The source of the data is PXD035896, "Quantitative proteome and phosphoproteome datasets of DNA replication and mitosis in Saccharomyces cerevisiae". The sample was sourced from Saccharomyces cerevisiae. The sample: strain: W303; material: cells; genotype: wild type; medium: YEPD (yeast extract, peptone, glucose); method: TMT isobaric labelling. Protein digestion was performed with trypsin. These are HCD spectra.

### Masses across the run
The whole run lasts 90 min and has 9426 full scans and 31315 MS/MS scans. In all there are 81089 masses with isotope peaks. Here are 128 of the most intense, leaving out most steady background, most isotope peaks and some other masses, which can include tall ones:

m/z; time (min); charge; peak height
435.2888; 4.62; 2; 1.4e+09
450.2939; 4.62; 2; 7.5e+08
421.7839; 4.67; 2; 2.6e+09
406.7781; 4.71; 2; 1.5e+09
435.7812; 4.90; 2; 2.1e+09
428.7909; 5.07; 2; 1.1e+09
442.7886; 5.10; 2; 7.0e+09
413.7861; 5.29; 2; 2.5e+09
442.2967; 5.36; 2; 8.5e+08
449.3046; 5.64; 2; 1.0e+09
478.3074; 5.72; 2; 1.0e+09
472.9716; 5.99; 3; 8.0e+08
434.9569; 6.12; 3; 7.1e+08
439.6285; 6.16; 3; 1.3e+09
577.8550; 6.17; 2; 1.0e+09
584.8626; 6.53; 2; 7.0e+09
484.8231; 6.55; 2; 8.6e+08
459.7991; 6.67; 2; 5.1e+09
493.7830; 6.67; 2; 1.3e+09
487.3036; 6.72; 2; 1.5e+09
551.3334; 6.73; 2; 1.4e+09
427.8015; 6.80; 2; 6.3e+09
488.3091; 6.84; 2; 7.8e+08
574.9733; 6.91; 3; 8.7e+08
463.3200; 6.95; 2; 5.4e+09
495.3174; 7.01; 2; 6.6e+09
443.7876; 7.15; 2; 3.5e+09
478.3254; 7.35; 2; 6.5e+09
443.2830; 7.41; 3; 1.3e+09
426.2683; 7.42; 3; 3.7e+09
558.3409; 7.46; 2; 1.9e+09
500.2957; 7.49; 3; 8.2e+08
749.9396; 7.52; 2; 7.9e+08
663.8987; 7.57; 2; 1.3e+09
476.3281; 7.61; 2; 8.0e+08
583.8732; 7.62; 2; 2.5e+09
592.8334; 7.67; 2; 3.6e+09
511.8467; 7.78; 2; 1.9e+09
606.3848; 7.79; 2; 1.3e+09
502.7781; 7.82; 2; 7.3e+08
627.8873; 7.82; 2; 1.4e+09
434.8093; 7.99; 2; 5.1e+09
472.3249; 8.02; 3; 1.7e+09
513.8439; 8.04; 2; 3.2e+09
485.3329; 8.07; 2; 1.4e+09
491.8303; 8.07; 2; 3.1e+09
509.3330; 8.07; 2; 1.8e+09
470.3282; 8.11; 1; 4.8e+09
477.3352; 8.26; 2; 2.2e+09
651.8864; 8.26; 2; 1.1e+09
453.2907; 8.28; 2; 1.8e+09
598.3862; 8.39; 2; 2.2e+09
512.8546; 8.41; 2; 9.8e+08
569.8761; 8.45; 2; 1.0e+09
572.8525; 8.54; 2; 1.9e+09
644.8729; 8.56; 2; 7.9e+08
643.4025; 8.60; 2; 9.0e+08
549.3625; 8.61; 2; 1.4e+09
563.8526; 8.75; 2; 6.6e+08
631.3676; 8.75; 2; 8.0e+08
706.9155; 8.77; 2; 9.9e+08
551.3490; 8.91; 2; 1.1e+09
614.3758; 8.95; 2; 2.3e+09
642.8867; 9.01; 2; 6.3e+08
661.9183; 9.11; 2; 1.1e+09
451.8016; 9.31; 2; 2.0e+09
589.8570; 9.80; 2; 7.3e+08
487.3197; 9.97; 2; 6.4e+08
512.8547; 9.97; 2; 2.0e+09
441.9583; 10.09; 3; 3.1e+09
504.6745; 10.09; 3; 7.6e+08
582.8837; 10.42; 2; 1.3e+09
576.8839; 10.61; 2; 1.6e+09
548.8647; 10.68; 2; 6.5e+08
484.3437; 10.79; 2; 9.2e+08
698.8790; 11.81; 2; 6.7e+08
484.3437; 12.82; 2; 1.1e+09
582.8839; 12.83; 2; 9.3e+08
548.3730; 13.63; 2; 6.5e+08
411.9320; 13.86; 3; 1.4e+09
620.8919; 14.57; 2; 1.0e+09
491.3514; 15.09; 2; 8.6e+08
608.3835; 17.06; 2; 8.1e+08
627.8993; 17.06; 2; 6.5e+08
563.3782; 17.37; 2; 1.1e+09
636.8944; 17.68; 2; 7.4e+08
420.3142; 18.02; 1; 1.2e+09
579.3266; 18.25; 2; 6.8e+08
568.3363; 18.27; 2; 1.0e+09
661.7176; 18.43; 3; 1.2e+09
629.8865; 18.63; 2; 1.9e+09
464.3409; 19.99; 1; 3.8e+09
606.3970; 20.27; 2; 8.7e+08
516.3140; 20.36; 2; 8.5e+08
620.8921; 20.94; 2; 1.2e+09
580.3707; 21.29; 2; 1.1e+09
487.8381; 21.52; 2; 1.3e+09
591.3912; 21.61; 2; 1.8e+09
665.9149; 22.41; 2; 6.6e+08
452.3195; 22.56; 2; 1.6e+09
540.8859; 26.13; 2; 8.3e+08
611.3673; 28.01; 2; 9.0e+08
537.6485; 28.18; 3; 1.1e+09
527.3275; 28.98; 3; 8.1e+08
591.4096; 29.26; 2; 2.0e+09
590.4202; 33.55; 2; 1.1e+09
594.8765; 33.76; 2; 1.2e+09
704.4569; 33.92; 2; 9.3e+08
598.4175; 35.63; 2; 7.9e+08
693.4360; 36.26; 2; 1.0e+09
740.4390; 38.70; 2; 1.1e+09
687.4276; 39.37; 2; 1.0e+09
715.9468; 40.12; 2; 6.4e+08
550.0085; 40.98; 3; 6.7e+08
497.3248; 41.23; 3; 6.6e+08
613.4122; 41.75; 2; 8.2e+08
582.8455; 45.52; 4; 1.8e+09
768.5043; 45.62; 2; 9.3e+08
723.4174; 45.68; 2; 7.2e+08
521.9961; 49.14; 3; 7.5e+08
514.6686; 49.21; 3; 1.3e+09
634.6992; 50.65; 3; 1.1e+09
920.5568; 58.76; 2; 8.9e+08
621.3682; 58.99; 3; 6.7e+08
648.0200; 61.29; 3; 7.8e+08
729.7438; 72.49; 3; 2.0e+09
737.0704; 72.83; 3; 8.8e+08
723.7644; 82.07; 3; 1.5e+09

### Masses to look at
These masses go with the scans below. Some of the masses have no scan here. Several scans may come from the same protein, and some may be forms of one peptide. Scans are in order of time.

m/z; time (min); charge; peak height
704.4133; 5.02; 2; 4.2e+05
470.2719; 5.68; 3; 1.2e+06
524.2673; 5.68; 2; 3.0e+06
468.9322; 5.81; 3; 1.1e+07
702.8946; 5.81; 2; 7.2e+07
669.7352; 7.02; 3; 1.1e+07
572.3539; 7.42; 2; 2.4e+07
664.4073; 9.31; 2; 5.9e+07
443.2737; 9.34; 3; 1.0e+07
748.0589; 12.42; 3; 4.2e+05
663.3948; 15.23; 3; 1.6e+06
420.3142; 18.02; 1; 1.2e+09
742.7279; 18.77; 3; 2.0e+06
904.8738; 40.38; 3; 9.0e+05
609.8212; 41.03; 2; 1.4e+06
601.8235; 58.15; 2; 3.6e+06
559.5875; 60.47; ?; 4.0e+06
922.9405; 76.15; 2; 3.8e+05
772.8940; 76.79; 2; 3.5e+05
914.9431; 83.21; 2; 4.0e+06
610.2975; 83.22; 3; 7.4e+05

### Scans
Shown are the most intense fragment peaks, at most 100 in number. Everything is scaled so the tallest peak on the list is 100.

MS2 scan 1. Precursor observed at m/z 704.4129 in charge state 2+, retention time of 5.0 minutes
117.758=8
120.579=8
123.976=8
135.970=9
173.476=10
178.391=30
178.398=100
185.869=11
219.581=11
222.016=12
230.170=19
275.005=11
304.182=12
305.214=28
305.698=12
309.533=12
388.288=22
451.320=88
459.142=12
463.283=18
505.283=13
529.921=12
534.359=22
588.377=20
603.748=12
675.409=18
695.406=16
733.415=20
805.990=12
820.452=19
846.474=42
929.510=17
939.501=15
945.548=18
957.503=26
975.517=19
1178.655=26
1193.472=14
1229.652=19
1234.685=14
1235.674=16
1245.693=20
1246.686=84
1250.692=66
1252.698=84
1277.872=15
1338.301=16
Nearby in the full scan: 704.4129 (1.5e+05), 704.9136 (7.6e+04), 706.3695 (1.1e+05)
Call: [+304.2071]-GTVGNSHK[+304.2071] (98%)
Annotated peaks:
y1 451.320
y2 588.377
y3 675.409
y5 846.474
y6 945.548
b2 463.283
b5 733.415
b6 820.452
b7 957.503
b7-18 939.501
a3 534.359
a7 929.510
precursor-18^2 695.406
tag ion 305.214

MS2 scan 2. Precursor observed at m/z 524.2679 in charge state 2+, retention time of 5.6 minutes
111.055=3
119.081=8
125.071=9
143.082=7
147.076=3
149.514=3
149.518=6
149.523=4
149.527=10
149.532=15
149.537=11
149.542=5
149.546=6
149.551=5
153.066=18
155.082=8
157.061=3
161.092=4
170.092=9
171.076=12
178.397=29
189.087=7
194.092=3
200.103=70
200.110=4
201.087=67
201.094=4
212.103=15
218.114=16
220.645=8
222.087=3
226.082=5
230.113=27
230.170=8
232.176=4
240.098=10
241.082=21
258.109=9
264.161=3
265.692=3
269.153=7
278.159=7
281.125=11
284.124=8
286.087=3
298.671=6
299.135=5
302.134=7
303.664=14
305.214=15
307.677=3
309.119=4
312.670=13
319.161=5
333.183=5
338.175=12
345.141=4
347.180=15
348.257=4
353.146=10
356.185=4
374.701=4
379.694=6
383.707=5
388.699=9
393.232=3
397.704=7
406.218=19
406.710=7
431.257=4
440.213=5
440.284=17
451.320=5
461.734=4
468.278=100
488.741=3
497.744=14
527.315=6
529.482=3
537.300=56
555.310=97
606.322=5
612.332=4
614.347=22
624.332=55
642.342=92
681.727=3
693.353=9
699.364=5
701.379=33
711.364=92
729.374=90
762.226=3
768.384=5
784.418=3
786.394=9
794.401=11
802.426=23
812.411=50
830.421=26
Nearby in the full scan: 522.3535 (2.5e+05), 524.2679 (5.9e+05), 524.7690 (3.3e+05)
Call: [+304.2071]-YSSSTQA (55%); other (45%)
Annotated peaks:
y2 218.114
y3 319.161
b1 468.278
b2 555.310
b3 642.342
b4 729.374
b5 830.421
y2-18 200.103
y2-17 201.087
y3-17 302.134
b2-18 537.300
b3-18 624.332
b4-18 711.364
b5-18 812.411
a1 440.284
a2 527.315
a3 614.347
a4 701.379
a5 802.426
internal-ST-28 161.092
internal-ST-18 171.076
internal-ST 189.087
internal-TQ-18 212.103
internal-TQ 230.113
tag ion 305.214

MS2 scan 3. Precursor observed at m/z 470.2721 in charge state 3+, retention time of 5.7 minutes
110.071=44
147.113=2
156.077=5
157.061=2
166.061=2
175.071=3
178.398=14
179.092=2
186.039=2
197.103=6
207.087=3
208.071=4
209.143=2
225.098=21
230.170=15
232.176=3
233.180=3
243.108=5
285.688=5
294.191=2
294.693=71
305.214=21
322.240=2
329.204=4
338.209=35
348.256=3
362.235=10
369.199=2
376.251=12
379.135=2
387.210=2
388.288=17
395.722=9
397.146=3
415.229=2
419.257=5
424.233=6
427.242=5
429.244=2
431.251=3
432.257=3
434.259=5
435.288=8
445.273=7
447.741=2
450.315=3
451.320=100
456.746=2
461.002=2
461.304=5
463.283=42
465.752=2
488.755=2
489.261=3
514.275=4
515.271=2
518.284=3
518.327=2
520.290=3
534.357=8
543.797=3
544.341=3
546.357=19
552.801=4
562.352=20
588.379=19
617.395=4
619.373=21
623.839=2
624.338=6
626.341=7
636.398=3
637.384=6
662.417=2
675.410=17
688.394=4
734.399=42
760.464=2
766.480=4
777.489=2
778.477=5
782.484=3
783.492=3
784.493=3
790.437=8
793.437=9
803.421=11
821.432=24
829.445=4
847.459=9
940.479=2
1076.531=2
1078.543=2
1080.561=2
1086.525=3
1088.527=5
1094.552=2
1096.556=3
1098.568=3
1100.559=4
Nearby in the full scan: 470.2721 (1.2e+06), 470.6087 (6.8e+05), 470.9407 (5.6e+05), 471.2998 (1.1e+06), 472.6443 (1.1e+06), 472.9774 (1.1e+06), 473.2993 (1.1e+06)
Compared with scan 1, the neutral mass is about 0.98 Da heavier. Recurring here: scan 1's b2, y1, y2 and y3. Moved by the same mass: that scan's b5 to 734.399, b6 to 821.432, y5 to 847.459.
Call: [+304.2071]-GTVGN[+0.9840]SHK[+304.2071] (99%)
Annotated peaks:
y1 451.320
y2 588.379
y2^2 294.693
y3 675.410
y3^2 338.209
y4 790.437
y4^2 395.722
y5 847.459
y5^2 424.233
b1 362.235
b2 463.283
b3 562.352
b4 619.373
b5 734.399
b6 821.432
y3-18^2 329.204
y4-17^2 387.210
y5-18 829.445
y5-18^2 415.229
b2-18 445.273
b3-18 544.341
b6-18 803.421
b7-18 940.479
a2 435.288
a3 534.357
a6 793.437
internal-SH-28 197.103
internal-SH-18 207.087
internal-SH 225.098
internal-GN[+0.9840]SH 397.146
immonium H 110.071
tag ion 305.214

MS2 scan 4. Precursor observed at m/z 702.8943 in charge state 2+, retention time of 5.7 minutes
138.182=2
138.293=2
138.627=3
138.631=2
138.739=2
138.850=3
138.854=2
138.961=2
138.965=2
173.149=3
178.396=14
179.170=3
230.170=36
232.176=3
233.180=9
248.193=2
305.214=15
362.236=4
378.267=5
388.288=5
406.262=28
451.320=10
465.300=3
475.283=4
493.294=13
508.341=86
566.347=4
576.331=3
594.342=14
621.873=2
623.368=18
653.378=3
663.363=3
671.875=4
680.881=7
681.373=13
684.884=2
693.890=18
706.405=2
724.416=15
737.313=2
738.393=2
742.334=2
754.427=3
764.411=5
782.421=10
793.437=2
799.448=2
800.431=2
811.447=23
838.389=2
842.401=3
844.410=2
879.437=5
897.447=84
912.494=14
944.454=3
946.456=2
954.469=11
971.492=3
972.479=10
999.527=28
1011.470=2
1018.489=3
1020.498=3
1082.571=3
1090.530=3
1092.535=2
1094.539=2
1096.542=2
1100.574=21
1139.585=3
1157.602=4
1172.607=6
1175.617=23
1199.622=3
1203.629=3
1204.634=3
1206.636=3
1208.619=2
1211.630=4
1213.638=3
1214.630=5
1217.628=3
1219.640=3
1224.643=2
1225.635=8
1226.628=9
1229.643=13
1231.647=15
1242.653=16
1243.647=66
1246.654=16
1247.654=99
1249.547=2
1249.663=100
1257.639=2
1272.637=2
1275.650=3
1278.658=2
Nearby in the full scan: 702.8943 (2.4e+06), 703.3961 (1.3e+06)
Call: [+304.2071]-TSTSTDGK[+304.2071] (99%)
Annotated peaks:
y1 451.320
y2 508.341
y3 623.368
y4 724.416
y5 811.447
y6 912.494
y7 999.527
b1 406.262
b2 493.294
b3 594.342
b4 681.373
b5 782.421
b6 897.447
b7 954.469
y4-18 706.405
y5-18 793.437
b2-18 475.283
b3-18 576.331
b4-18 663.363
b5-18 764.411
b6-18 879.437
a1 378.267
a2 465.300
a3 566.347
a4 653.378
a5 754.427
precursor-18^2 693.890
tag ion 305.214

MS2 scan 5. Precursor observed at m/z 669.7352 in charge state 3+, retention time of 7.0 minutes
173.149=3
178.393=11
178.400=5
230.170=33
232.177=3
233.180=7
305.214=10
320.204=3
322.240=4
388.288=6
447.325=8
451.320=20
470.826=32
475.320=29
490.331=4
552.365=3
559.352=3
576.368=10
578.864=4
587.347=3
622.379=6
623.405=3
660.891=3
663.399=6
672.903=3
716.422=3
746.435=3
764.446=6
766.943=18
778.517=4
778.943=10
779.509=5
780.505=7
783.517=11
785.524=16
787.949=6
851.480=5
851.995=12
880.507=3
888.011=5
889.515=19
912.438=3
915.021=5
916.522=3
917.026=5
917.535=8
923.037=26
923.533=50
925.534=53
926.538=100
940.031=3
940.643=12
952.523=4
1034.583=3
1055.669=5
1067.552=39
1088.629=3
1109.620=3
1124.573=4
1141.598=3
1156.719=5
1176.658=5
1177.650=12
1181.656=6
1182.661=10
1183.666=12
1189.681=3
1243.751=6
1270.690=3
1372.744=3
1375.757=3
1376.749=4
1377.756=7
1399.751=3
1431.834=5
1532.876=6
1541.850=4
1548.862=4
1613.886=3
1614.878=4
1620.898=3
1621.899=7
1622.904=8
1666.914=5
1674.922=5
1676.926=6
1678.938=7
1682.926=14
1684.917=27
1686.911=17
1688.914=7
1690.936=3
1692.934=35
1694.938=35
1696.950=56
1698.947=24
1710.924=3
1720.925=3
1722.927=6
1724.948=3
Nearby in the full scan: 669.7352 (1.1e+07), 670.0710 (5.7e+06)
Call: [+304.2071]-K[+42.0106]TSTSTDGK[+304.2071]K[+304.2071] (90%)
Annotated peaks:
y1 451.320
y3 940.643
y3^2 470.826
y4 1055.669
y5 1156.719
y5^2 578.864
y6 1243.751
y6^2 622.379
y7^2 672.903
y8 1431.834
y8^2 716.422
y9 1532.876
y9^2 766.943
b1 475.320
b2 576.368
b3 663.399
b4 764.446
b5 851.480
b6 952.523
b7 1067.552
b8 1124.573
b9^2 778.943
b4-18 746.435
a1 447.325
tag ion 305.214

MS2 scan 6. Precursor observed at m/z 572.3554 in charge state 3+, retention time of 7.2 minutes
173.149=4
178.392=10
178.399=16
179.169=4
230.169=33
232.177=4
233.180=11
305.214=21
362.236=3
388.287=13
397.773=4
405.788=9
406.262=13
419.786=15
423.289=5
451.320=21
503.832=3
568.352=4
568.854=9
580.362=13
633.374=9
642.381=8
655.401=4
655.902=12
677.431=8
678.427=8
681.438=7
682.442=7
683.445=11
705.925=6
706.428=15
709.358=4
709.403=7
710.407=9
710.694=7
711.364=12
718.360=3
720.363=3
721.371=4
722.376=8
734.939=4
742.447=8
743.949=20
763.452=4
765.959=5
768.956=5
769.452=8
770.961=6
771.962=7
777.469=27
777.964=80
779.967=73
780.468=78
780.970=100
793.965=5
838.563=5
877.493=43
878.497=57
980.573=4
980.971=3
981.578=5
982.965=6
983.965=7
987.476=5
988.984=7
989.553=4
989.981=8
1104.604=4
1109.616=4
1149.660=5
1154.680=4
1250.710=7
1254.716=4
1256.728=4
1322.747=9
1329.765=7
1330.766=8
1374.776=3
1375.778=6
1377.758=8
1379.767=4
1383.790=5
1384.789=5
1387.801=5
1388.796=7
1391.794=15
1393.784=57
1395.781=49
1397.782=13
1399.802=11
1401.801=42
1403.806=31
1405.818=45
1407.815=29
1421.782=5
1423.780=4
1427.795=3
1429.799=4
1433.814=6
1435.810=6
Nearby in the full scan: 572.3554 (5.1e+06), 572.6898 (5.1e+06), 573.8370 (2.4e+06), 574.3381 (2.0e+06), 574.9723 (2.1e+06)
Call: [+304.2071]-TK[+304.2071]PAEEK[+304.2071] (50%); other (50%)
Annotated peaks:
y1 451.320
y2 580.362
y3 709.403
y5 877.493
y6^2 655.401
b1 406.262
b2 838.563
b2^2 419.786
b4^2 503.832
b5^2 568.352
tag ion 305.214

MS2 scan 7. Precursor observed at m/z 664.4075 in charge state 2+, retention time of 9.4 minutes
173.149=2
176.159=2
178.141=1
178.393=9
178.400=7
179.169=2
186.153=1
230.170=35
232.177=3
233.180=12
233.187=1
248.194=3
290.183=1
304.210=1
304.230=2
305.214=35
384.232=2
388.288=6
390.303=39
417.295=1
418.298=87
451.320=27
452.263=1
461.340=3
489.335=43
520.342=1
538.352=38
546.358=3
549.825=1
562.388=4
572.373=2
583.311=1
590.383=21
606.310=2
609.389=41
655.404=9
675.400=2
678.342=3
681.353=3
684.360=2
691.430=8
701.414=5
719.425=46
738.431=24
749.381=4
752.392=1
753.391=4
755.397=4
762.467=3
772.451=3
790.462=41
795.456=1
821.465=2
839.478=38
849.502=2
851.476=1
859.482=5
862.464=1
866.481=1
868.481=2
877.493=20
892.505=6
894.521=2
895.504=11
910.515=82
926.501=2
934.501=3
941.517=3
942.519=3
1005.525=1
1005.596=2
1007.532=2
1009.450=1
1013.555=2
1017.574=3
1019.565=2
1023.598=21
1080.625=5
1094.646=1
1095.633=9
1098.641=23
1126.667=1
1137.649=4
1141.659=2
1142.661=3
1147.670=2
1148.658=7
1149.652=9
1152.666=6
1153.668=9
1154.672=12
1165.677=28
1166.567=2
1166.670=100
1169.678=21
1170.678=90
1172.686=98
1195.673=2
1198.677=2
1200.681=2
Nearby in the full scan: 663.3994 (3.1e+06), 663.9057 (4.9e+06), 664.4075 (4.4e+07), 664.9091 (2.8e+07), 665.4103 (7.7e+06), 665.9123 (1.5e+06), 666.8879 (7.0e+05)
Call: [+304.2071]-IATEASK[+304.2071] (99%)
Annotated peaks:
y1 451.320
y2 538.352
y3 609.389
y4 738.431
y5 839.478
y6 910.515
b1 418.298
b2 489.335
b3 590.383
b4 719.425
b5 790.462
b6 877.493
y2-18 520.342
y5-18 821.465
y6-18 892.505
b3-18 572.373
b4-18 701.414
b5-18 772.451
b6-18 859.482
a1 390.303
a2 461.340
a3 562.388
a4 691.430
a5 762.467
a6 849.502
precursor-18^2 655.404
tag ion 305.214

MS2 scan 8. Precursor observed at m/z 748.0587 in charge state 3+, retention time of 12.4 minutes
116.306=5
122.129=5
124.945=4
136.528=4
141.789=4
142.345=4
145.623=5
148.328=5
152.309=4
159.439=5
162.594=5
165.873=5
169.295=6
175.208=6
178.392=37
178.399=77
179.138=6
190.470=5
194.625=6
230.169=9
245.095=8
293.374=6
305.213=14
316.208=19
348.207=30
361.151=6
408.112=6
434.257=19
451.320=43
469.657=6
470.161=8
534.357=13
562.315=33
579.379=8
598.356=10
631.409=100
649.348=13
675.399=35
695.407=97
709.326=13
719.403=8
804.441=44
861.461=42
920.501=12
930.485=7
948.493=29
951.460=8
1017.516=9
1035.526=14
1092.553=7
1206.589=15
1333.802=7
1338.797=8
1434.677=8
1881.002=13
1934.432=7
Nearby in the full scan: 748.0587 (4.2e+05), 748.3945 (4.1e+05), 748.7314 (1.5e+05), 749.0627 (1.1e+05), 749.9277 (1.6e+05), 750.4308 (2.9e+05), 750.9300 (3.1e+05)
Call: [+304.2071]-EQLEGSSGNNNIPM[+15.9949]K[+304.2071] (99%)
Annotated peaks:
y1 451.320
y2 598.356
y3 695.407
y3^2 348.207
b1 434.257
b2 562.315
b3 675.399
b4 804.441
b5 861.461
b6 948.493
b7 1035.526
b8 1092.553
b9 1206.589
b11 1434.677
y2-64 534.357
y3-64 631.409
y3-64^2 316.208
b6-18 930.485
b7-18 1017.516
a6 920.501
internal-PM[+15.9949] 245.095
tag ion 305.213

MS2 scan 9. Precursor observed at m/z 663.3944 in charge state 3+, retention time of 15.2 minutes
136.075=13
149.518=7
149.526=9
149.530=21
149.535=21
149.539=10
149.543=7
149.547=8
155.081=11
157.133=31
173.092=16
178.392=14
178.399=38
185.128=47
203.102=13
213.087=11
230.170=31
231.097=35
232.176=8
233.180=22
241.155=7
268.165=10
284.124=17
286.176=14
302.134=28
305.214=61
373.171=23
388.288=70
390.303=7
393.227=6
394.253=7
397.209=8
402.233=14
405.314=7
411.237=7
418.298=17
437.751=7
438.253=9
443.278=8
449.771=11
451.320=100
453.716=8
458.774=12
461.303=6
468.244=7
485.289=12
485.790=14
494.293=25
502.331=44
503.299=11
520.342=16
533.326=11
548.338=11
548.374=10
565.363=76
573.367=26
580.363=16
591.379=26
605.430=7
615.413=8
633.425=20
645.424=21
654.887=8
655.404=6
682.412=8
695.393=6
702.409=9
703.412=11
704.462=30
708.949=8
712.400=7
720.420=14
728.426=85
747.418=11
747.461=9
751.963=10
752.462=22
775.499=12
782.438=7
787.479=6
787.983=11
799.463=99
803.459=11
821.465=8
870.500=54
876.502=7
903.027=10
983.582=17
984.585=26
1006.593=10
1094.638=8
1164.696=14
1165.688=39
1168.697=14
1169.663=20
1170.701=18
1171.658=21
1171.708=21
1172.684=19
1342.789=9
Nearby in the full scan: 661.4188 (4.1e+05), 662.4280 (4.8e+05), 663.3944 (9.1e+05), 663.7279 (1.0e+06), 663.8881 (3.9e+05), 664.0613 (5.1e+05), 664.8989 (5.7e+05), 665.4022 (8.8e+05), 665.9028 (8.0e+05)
Call: IATEASK[+304.2071]LAAYNK[+304.2071] (99%)
Annotated peaks:
y1 451.320
y2 565.363
y3 728.426
y4 799.463
y5 870.500
y6 983.582
y8^2 751.963
y9^2 787.479
b2 185.128
b3 286.176
b7^2 503.299
y2-17 548.338
y4-17 782.438
b3-18 268.165
b4-18 397.209
b5-18 468.244
b7-18^2 494.293
b9-18 1171.708
b9-17 1172.684
a2 157.133
internal-ATE-18 284.124
internal-ATE 302.134
internal-ATEA 373.171
internal-ASK[+304.2071]-18 573.367
internal-ASK[+304.2071] 591.379
internal-SK[+304.2071]L-18 615.413
internal-SK[+304.2071]L 633.425
internal-ASK[+304.2071]L 704.462
internal-EASK[+304.2071] 720.420
immonium Y 136.075
tag ion 305.214
y9^2+i 787.983

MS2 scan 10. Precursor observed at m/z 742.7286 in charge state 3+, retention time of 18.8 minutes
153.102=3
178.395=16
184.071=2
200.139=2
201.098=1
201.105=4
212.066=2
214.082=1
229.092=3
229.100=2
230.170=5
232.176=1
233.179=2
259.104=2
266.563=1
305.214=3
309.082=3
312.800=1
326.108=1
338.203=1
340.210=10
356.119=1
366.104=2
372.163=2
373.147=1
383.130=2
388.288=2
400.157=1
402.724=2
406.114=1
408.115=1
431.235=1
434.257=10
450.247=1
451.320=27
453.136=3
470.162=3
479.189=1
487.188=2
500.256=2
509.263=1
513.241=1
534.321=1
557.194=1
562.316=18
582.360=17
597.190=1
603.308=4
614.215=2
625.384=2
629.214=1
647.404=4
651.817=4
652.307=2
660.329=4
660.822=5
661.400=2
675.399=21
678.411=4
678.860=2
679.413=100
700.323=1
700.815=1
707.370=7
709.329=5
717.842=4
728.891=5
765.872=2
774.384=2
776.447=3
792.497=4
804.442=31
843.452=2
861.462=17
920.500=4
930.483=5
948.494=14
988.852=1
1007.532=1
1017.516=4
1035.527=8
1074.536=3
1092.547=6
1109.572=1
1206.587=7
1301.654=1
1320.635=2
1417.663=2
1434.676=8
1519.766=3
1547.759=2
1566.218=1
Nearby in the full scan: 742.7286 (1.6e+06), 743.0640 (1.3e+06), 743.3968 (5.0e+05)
Relative to scan 8, the neutral mass is about 15.99 Da lighter. Shared peaks include that scan's b4, b5, b6, b7, b8, b9, b11 and y1. Shifted by that mass, divided by the ion's charge: scan 8's y2 to 582.360, y3 to 679.413, y3^2 to 340.210.
Call: [+304.2071]-EQLEGSSGNNNIPMK[+304.2071] (99%)
Annotated peaks:
y1 451.320
y2 582.360
y3 679.413
y3^2 340.210
y4 792.497
b1 434.257
b2 562.316
b3 675.399
b4 804.442
b5 861.462
b6 948.494
b7 1035.527
b8 1092.547
b9 1206.587
b10 1320.635
b11 1434.676
b12 1547.759
y3-18 661.400
b5-18 843.452
b6-18 930.483
b7-18 1017.516
b8-18 1074.536
b11-17 1417.663
a2 534.321
a3 647.404
a4 776.447
a6 920.500
a7 1007.532
a12 1519.766
internal-NN-28 201.098
internal-PM-28 201.105
internal-NN 229.092
internal-PM 229.100
internal-SGN 259.104
internal-SGNN 373.147
internal-GNNN 400.157
tag ion 305.214

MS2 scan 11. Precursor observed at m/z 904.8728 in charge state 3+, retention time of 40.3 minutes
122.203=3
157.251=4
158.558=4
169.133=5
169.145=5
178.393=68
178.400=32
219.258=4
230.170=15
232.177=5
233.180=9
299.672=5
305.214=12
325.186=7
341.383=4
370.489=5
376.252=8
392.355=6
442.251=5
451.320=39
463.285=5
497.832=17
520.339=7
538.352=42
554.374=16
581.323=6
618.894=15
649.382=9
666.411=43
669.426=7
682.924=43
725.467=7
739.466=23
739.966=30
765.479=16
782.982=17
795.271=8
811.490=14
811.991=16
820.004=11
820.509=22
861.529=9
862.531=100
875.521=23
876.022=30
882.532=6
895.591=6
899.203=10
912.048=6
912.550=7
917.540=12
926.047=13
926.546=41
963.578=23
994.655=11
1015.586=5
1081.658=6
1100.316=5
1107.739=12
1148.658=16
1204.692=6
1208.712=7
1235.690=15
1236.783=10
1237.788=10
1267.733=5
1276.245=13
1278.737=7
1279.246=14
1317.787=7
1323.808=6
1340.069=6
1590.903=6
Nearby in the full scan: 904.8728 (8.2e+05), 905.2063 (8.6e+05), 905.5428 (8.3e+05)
Call: [+304.2071]-ASK[+304.2071]VLEQLSGQTPVQSK[+304.2071] (99%)
Annotated peaks:
y1 451.320
y2 538.352
y3 666.411
y4 765.479
y5 862.531
y6 963.578
y8 1148.658
y9 1235.690
b1 376.252
b2 463.285
b3 895.591
b4 994.655
b4^2 497.832
b5 1107.739
b5^2 554.374
b6 1236.783
b6^2 618.894
b7^2 682.924
b8^2 739.466
b9^2 782.982
b10^2 811.490
b11^2 875.521
b12^2 926.047
y2-18 520.339
y3-17 649.382
b12-17^2 917.540
b14-17^2 1015.586
precursor-17^3 899.203
internal-PVQ 325.186
tag ion 305.214
b8^2+i 739.966
b10^2+i 811.991
b11^2+i 876.022
b6+i 1237.788

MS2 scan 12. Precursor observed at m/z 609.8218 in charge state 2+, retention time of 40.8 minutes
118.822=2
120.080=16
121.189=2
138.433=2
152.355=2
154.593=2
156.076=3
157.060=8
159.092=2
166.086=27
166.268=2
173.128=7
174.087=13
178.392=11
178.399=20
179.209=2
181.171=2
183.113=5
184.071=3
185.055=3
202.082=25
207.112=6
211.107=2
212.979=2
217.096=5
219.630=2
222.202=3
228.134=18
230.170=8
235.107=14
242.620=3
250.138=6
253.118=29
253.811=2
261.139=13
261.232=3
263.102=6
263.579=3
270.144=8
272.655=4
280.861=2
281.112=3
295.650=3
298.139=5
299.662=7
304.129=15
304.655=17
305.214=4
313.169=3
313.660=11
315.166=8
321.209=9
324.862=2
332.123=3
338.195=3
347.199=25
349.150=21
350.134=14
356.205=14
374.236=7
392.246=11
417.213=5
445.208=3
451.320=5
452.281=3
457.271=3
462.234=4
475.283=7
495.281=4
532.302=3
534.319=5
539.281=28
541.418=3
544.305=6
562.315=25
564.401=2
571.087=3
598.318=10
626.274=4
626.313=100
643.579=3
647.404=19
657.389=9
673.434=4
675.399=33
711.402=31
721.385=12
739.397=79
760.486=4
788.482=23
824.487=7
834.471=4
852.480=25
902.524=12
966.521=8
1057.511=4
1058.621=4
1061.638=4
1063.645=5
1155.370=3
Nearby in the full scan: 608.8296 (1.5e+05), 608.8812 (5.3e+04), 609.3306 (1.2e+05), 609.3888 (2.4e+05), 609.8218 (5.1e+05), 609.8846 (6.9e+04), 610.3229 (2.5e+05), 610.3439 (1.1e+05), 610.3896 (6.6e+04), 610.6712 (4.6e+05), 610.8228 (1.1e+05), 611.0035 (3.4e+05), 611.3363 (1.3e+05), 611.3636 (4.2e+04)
Call: [+304.2071]-SM[+15.9949]SILNSF (99%)
Annotated peaks:
y1 166.086
y2 253.118
b1 392.246
b2 539.281
b3 626.313
b4 739.397
b5 852.480
b6 966.521
y2-18 235.107
y3-18 349.150
y3-17 350.134
y4-18 462.234
b2-64 475.283
b3-64 562.315
b4-64 675.399
b4-18 721.385
b5-64 788.482
b5-18 834.471
b6-64 902.524
a3 598.318
a4 711.402
a5 824.487
internal-NS-28 174.087
internal-NS-18 184.071
internal-NS 202.082
internal-LN 228.134
internal-LNS 315.166
immonium F 120.080
tag ion 305.214

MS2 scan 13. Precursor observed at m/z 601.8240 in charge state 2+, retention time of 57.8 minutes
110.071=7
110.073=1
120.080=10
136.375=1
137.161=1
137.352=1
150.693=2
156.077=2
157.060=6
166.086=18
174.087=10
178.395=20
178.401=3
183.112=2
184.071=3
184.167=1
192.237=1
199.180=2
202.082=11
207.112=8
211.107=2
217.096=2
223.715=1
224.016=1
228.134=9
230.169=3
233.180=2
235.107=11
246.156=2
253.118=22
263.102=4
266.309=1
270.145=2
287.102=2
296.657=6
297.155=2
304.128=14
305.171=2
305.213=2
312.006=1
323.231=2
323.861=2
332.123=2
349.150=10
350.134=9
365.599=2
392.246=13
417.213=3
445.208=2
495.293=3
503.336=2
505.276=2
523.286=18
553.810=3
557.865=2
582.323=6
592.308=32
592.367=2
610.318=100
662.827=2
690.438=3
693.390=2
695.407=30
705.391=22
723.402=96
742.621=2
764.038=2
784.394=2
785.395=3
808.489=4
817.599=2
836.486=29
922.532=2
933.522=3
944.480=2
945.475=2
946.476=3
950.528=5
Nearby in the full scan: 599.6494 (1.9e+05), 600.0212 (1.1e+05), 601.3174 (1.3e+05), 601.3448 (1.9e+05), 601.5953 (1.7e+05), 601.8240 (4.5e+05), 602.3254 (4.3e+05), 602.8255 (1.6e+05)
Compared with scan 12, the neutral mass is about 16.00 Da lighter. The peaks in common include that scan's b1, y1 and y2. Moved by the same mass: that scan's b2 to 523.286, b3 to 610.318, b4 to 723.402, b5 to 836.486, b6 to 950.528.
Call: [+304.2071]-SMSILNSF (99%)
Annotated peaks:
y1 166.086
y2 253.118
b1 392.246
b2 523.286
b3 610.318
b4 723.402
b5 836.486
b6 950.528
y2-18 235.107
y3-18 349.150
y3-17 350.134
b2-18 505.276
b3-18 592.308
b4-18 705.391
a2 495.293
a3 582.323
a4 695.407
a5 808.489
a6 922.532
internal-NS-28 174.087
internal-NS-18 184.071
internal-NS 202.082
internal-LN 228.134
immonium F 120.080
tag ion 305.213

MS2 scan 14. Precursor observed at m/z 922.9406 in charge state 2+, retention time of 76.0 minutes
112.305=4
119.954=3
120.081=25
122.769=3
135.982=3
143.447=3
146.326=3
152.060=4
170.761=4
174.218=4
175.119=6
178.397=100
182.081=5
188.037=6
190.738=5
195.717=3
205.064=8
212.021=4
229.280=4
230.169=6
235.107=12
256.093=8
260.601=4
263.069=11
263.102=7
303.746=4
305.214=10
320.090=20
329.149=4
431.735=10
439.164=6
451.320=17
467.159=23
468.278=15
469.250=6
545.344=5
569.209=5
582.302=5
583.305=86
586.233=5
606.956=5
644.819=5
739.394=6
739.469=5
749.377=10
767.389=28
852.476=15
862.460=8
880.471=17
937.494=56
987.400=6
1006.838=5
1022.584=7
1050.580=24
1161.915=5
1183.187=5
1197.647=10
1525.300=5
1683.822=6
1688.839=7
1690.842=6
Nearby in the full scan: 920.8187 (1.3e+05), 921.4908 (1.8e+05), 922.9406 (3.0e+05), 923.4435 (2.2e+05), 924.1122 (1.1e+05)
Call: [+304.2071]-YDPSIGIFGM[+15.9949]DFY (99%)
Annotated peaks:
y1 182.081
y2 329.149
b1 468.278
b2 583.305
b4 767.389
b5 880.471
b6 937.494
b7 1050.580
b8 1197.647
b4-18 749.377
b5-18 862.460
a4 739.394
a5 852.476
a7 1022.584
internal-GM[+15.9949] 205.064
internal-DF-28 235.107
internal-M[+15.9949]D 263.069
internal-DF 263.102
internal-GM[+15.9949]D 320.090
internal-FGM[+15.9949]D 467.159
immonium F 120.081
tag ion 305.214

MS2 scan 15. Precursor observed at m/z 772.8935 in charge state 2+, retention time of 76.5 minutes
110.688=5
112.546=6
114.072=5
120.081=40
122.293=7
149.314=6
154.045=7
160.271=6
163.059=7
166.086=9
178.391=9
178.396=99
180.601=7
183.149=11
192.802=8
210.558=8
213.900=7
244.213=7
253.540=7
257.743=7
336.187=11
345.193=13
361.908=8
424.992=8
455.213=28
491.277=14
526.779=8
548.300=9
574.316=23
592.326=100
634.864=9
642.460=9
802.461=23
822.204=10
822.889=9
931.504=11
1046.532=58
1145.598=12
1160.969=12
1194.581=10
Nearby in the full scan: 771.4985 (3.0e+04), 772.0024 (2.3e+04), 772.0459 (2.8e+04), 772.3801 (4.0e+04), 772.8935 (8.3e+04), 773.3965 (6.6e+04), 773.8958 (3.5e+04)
Call: [+304.2071]-DATPIEDVFSF (99%)
Annotated peaks:
y1 166.086
b2 491.277
b3 592.326
b5 802.461
b6 931.504
b7 1046.532
b8 1145.598
b3-18 574.316
internal-PIED 455.213
immonium F 120.081

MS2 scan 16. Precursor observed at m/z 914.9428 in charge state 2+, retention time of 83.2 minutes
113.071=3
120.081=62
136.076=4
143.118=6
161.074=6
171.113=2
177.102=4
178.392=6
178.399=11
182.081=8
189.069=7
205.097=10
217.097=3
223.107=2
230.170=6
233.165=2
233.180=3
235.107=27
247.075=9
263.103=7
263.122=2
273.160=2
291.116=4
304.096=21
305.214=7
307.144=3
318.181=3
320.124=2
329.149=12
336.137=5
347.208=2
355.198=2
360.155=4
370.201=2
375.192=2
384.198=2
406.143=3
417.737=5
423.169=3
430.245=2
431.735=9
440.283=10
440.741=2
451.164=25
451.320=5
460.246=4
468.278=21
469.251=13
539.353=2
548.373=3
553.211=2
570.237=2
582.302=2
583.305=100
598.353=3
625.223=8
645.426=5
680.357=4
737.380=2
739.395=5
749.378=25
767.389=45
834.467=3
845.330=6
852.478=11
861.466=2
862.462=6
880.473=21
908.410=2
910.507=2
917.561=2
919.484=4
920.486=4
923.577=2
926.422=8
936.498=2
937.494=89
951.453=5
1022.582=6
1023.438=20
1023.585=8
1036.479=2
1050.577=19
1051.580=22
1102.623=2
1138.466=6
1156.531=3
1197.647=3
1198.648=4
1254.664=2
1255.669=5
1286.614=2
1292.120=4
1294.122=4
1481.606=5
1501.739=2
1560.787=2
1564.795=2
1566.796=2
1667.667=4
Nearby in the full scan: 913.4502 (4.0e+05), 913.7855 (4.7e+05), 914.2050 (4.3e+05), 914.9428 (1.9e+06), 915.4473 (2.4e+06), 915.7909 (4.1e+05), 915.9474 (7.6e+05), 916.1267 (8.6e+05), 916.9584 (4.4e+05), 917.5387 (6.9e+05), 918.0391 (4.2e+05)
Relative to scan 14, this peptide measures about 16.00 Da lighter. Shared peaks include that scan's b2, b4, b5, b6, b7, b8, y1 and y2.
Call: [+304.2071]-YDPSIGIFGMDFY (99%)
Annotated peaks:
y1 182.081
y2 329.149
b1 468.278
b2 583.305
b3 680.357
b4 767.389
b5 880.473
b6 937.494
b7 1050.577
b8 1197.647
b9 1254.664
b4-18 749.378
b5-18 862.462
b6-18 919.484
a1 440.283
a4 739.395
a5 852.478
a7 1022.582
internal-IG-28 143.118
internal-GM-28 161.074
internal-IG 171.113
internal-FG-28 177.102
internal-GM 189.069
internal-FG 205.097
internal-DF-28 235.107
internal-MD 247.075
internal-DF 263.103
internal-GMD 304.096
internal-GIF 318.181
internal-FGM 336.137
internal-PSIG 355.198
internal-FGMD 451.164
immonium F 120.081
immonium Y 136.076
tag ion 305.214
b6-18+i 920.486
a7+i 1023.585
b7+i 1051.580
b8+i 1198.648

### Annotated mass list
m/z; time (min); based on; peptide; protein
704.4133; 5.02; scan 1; [+304.2071]-GTVGNSHK[+304.2071]; RPL11A (or a close relative)
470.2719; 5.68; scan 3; [+304.2071]-GTVGN[+0.9840]SHK[+304.2071]; RPL11A (or a close relative)
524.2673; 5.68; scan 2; [+304.2071]-YSSSTQA (uncertain); HTB1 (or a close relative), if the peptide is right
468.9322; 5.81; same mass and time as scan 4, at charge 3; [+304.2071]-TSTSTDGK[+304.2071]; HTB1
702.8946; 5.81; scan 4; [+304.2071]-TSTSTDGK[+304.2071]; HTB1
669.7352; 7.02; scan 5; [+304.2071]-K[+42.0106]TSTSTDGK[+304.2071]K[+304.2071]; HTB1
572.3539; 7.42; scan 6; [+304.2071]-TK[+304.2071]PAEEK[+304.2071] (uncertain); TIF4631, if the peptide is right
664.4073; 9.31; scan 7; [+304.2071]-IATEASK[+304.2071]; HTB1 (or a close relative)
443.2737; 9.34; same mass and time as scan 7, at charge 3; [+304.2071]-IATEASK[+304.2071]; HTB1 (or a close relative)
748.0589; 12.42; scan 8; [+304.2071]-EQLEGSSGNNNIPM[+15.9949]K[+304.2071]; TIF4631
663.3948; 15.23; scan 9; IATEASK[+304.2071]LAAYNK[+304.2071]; HTB1 (or a close relative)
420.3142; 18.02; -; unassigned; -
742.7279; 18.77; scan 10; [+304.2071]-EQLEGSSGNNNIPMK[+304.2071]; TIF4631
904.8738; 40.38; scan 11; [+304.2071]-ASK[+304.2071]VLEQLSGQTPVQSK[+304.2071]; RPL11A (or a close relative)
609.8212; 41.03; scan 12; [+304.2071]-SM[+15.9949]SILNSF; HTB1 (or a close relative)
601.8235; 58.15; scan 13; [+304.2071]-SMSILNSF; HTB1 (or a close relative)
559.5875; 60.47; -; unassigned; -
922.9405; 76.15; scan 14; [+304.2071]-YDPSIGIFGM[+15.9949]DFY; RPL11A (or a close relative)
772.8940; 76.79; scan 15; [+304.2071]-DATPIEDVFSF; TIF4631
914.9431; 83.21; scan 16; [+304.2071]-YDPSIGIFGMDFY; RPL11A (or a close relative)
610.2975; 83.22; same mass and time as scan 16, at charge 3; [+304.2071]-YDPSIGIFGMDFY; RPL11A (or a close relative)

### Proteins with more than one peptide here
- Scans 1, 3, 11, 14 and 16: 3 peptides of Large ribosomal subunit protein uL5A (RPL11A, P0C0W9). These scans cover residues 33-49, 116-128 and 146-153 of its 174 residues. Each could also come from a close relative.
- Scans 4, 5, 7, 9, 12 and 13: 5 peptides of Histone H2B.1 (HTB1, P02293). These scans cover residues 23-32, 62-69 and 77-89 of its 131 residues. 3 of the peptides could also come from a close relative. Scan 2 may belong here too.
- Scans 8, 10 and 15: 2 peptides of Eukaryotic initiation factor 4F subunit p150 (TIF4631, P39935). These scans cover residues 226-240 and 420-430 of its 952 residues. Scan 6 may belong here too.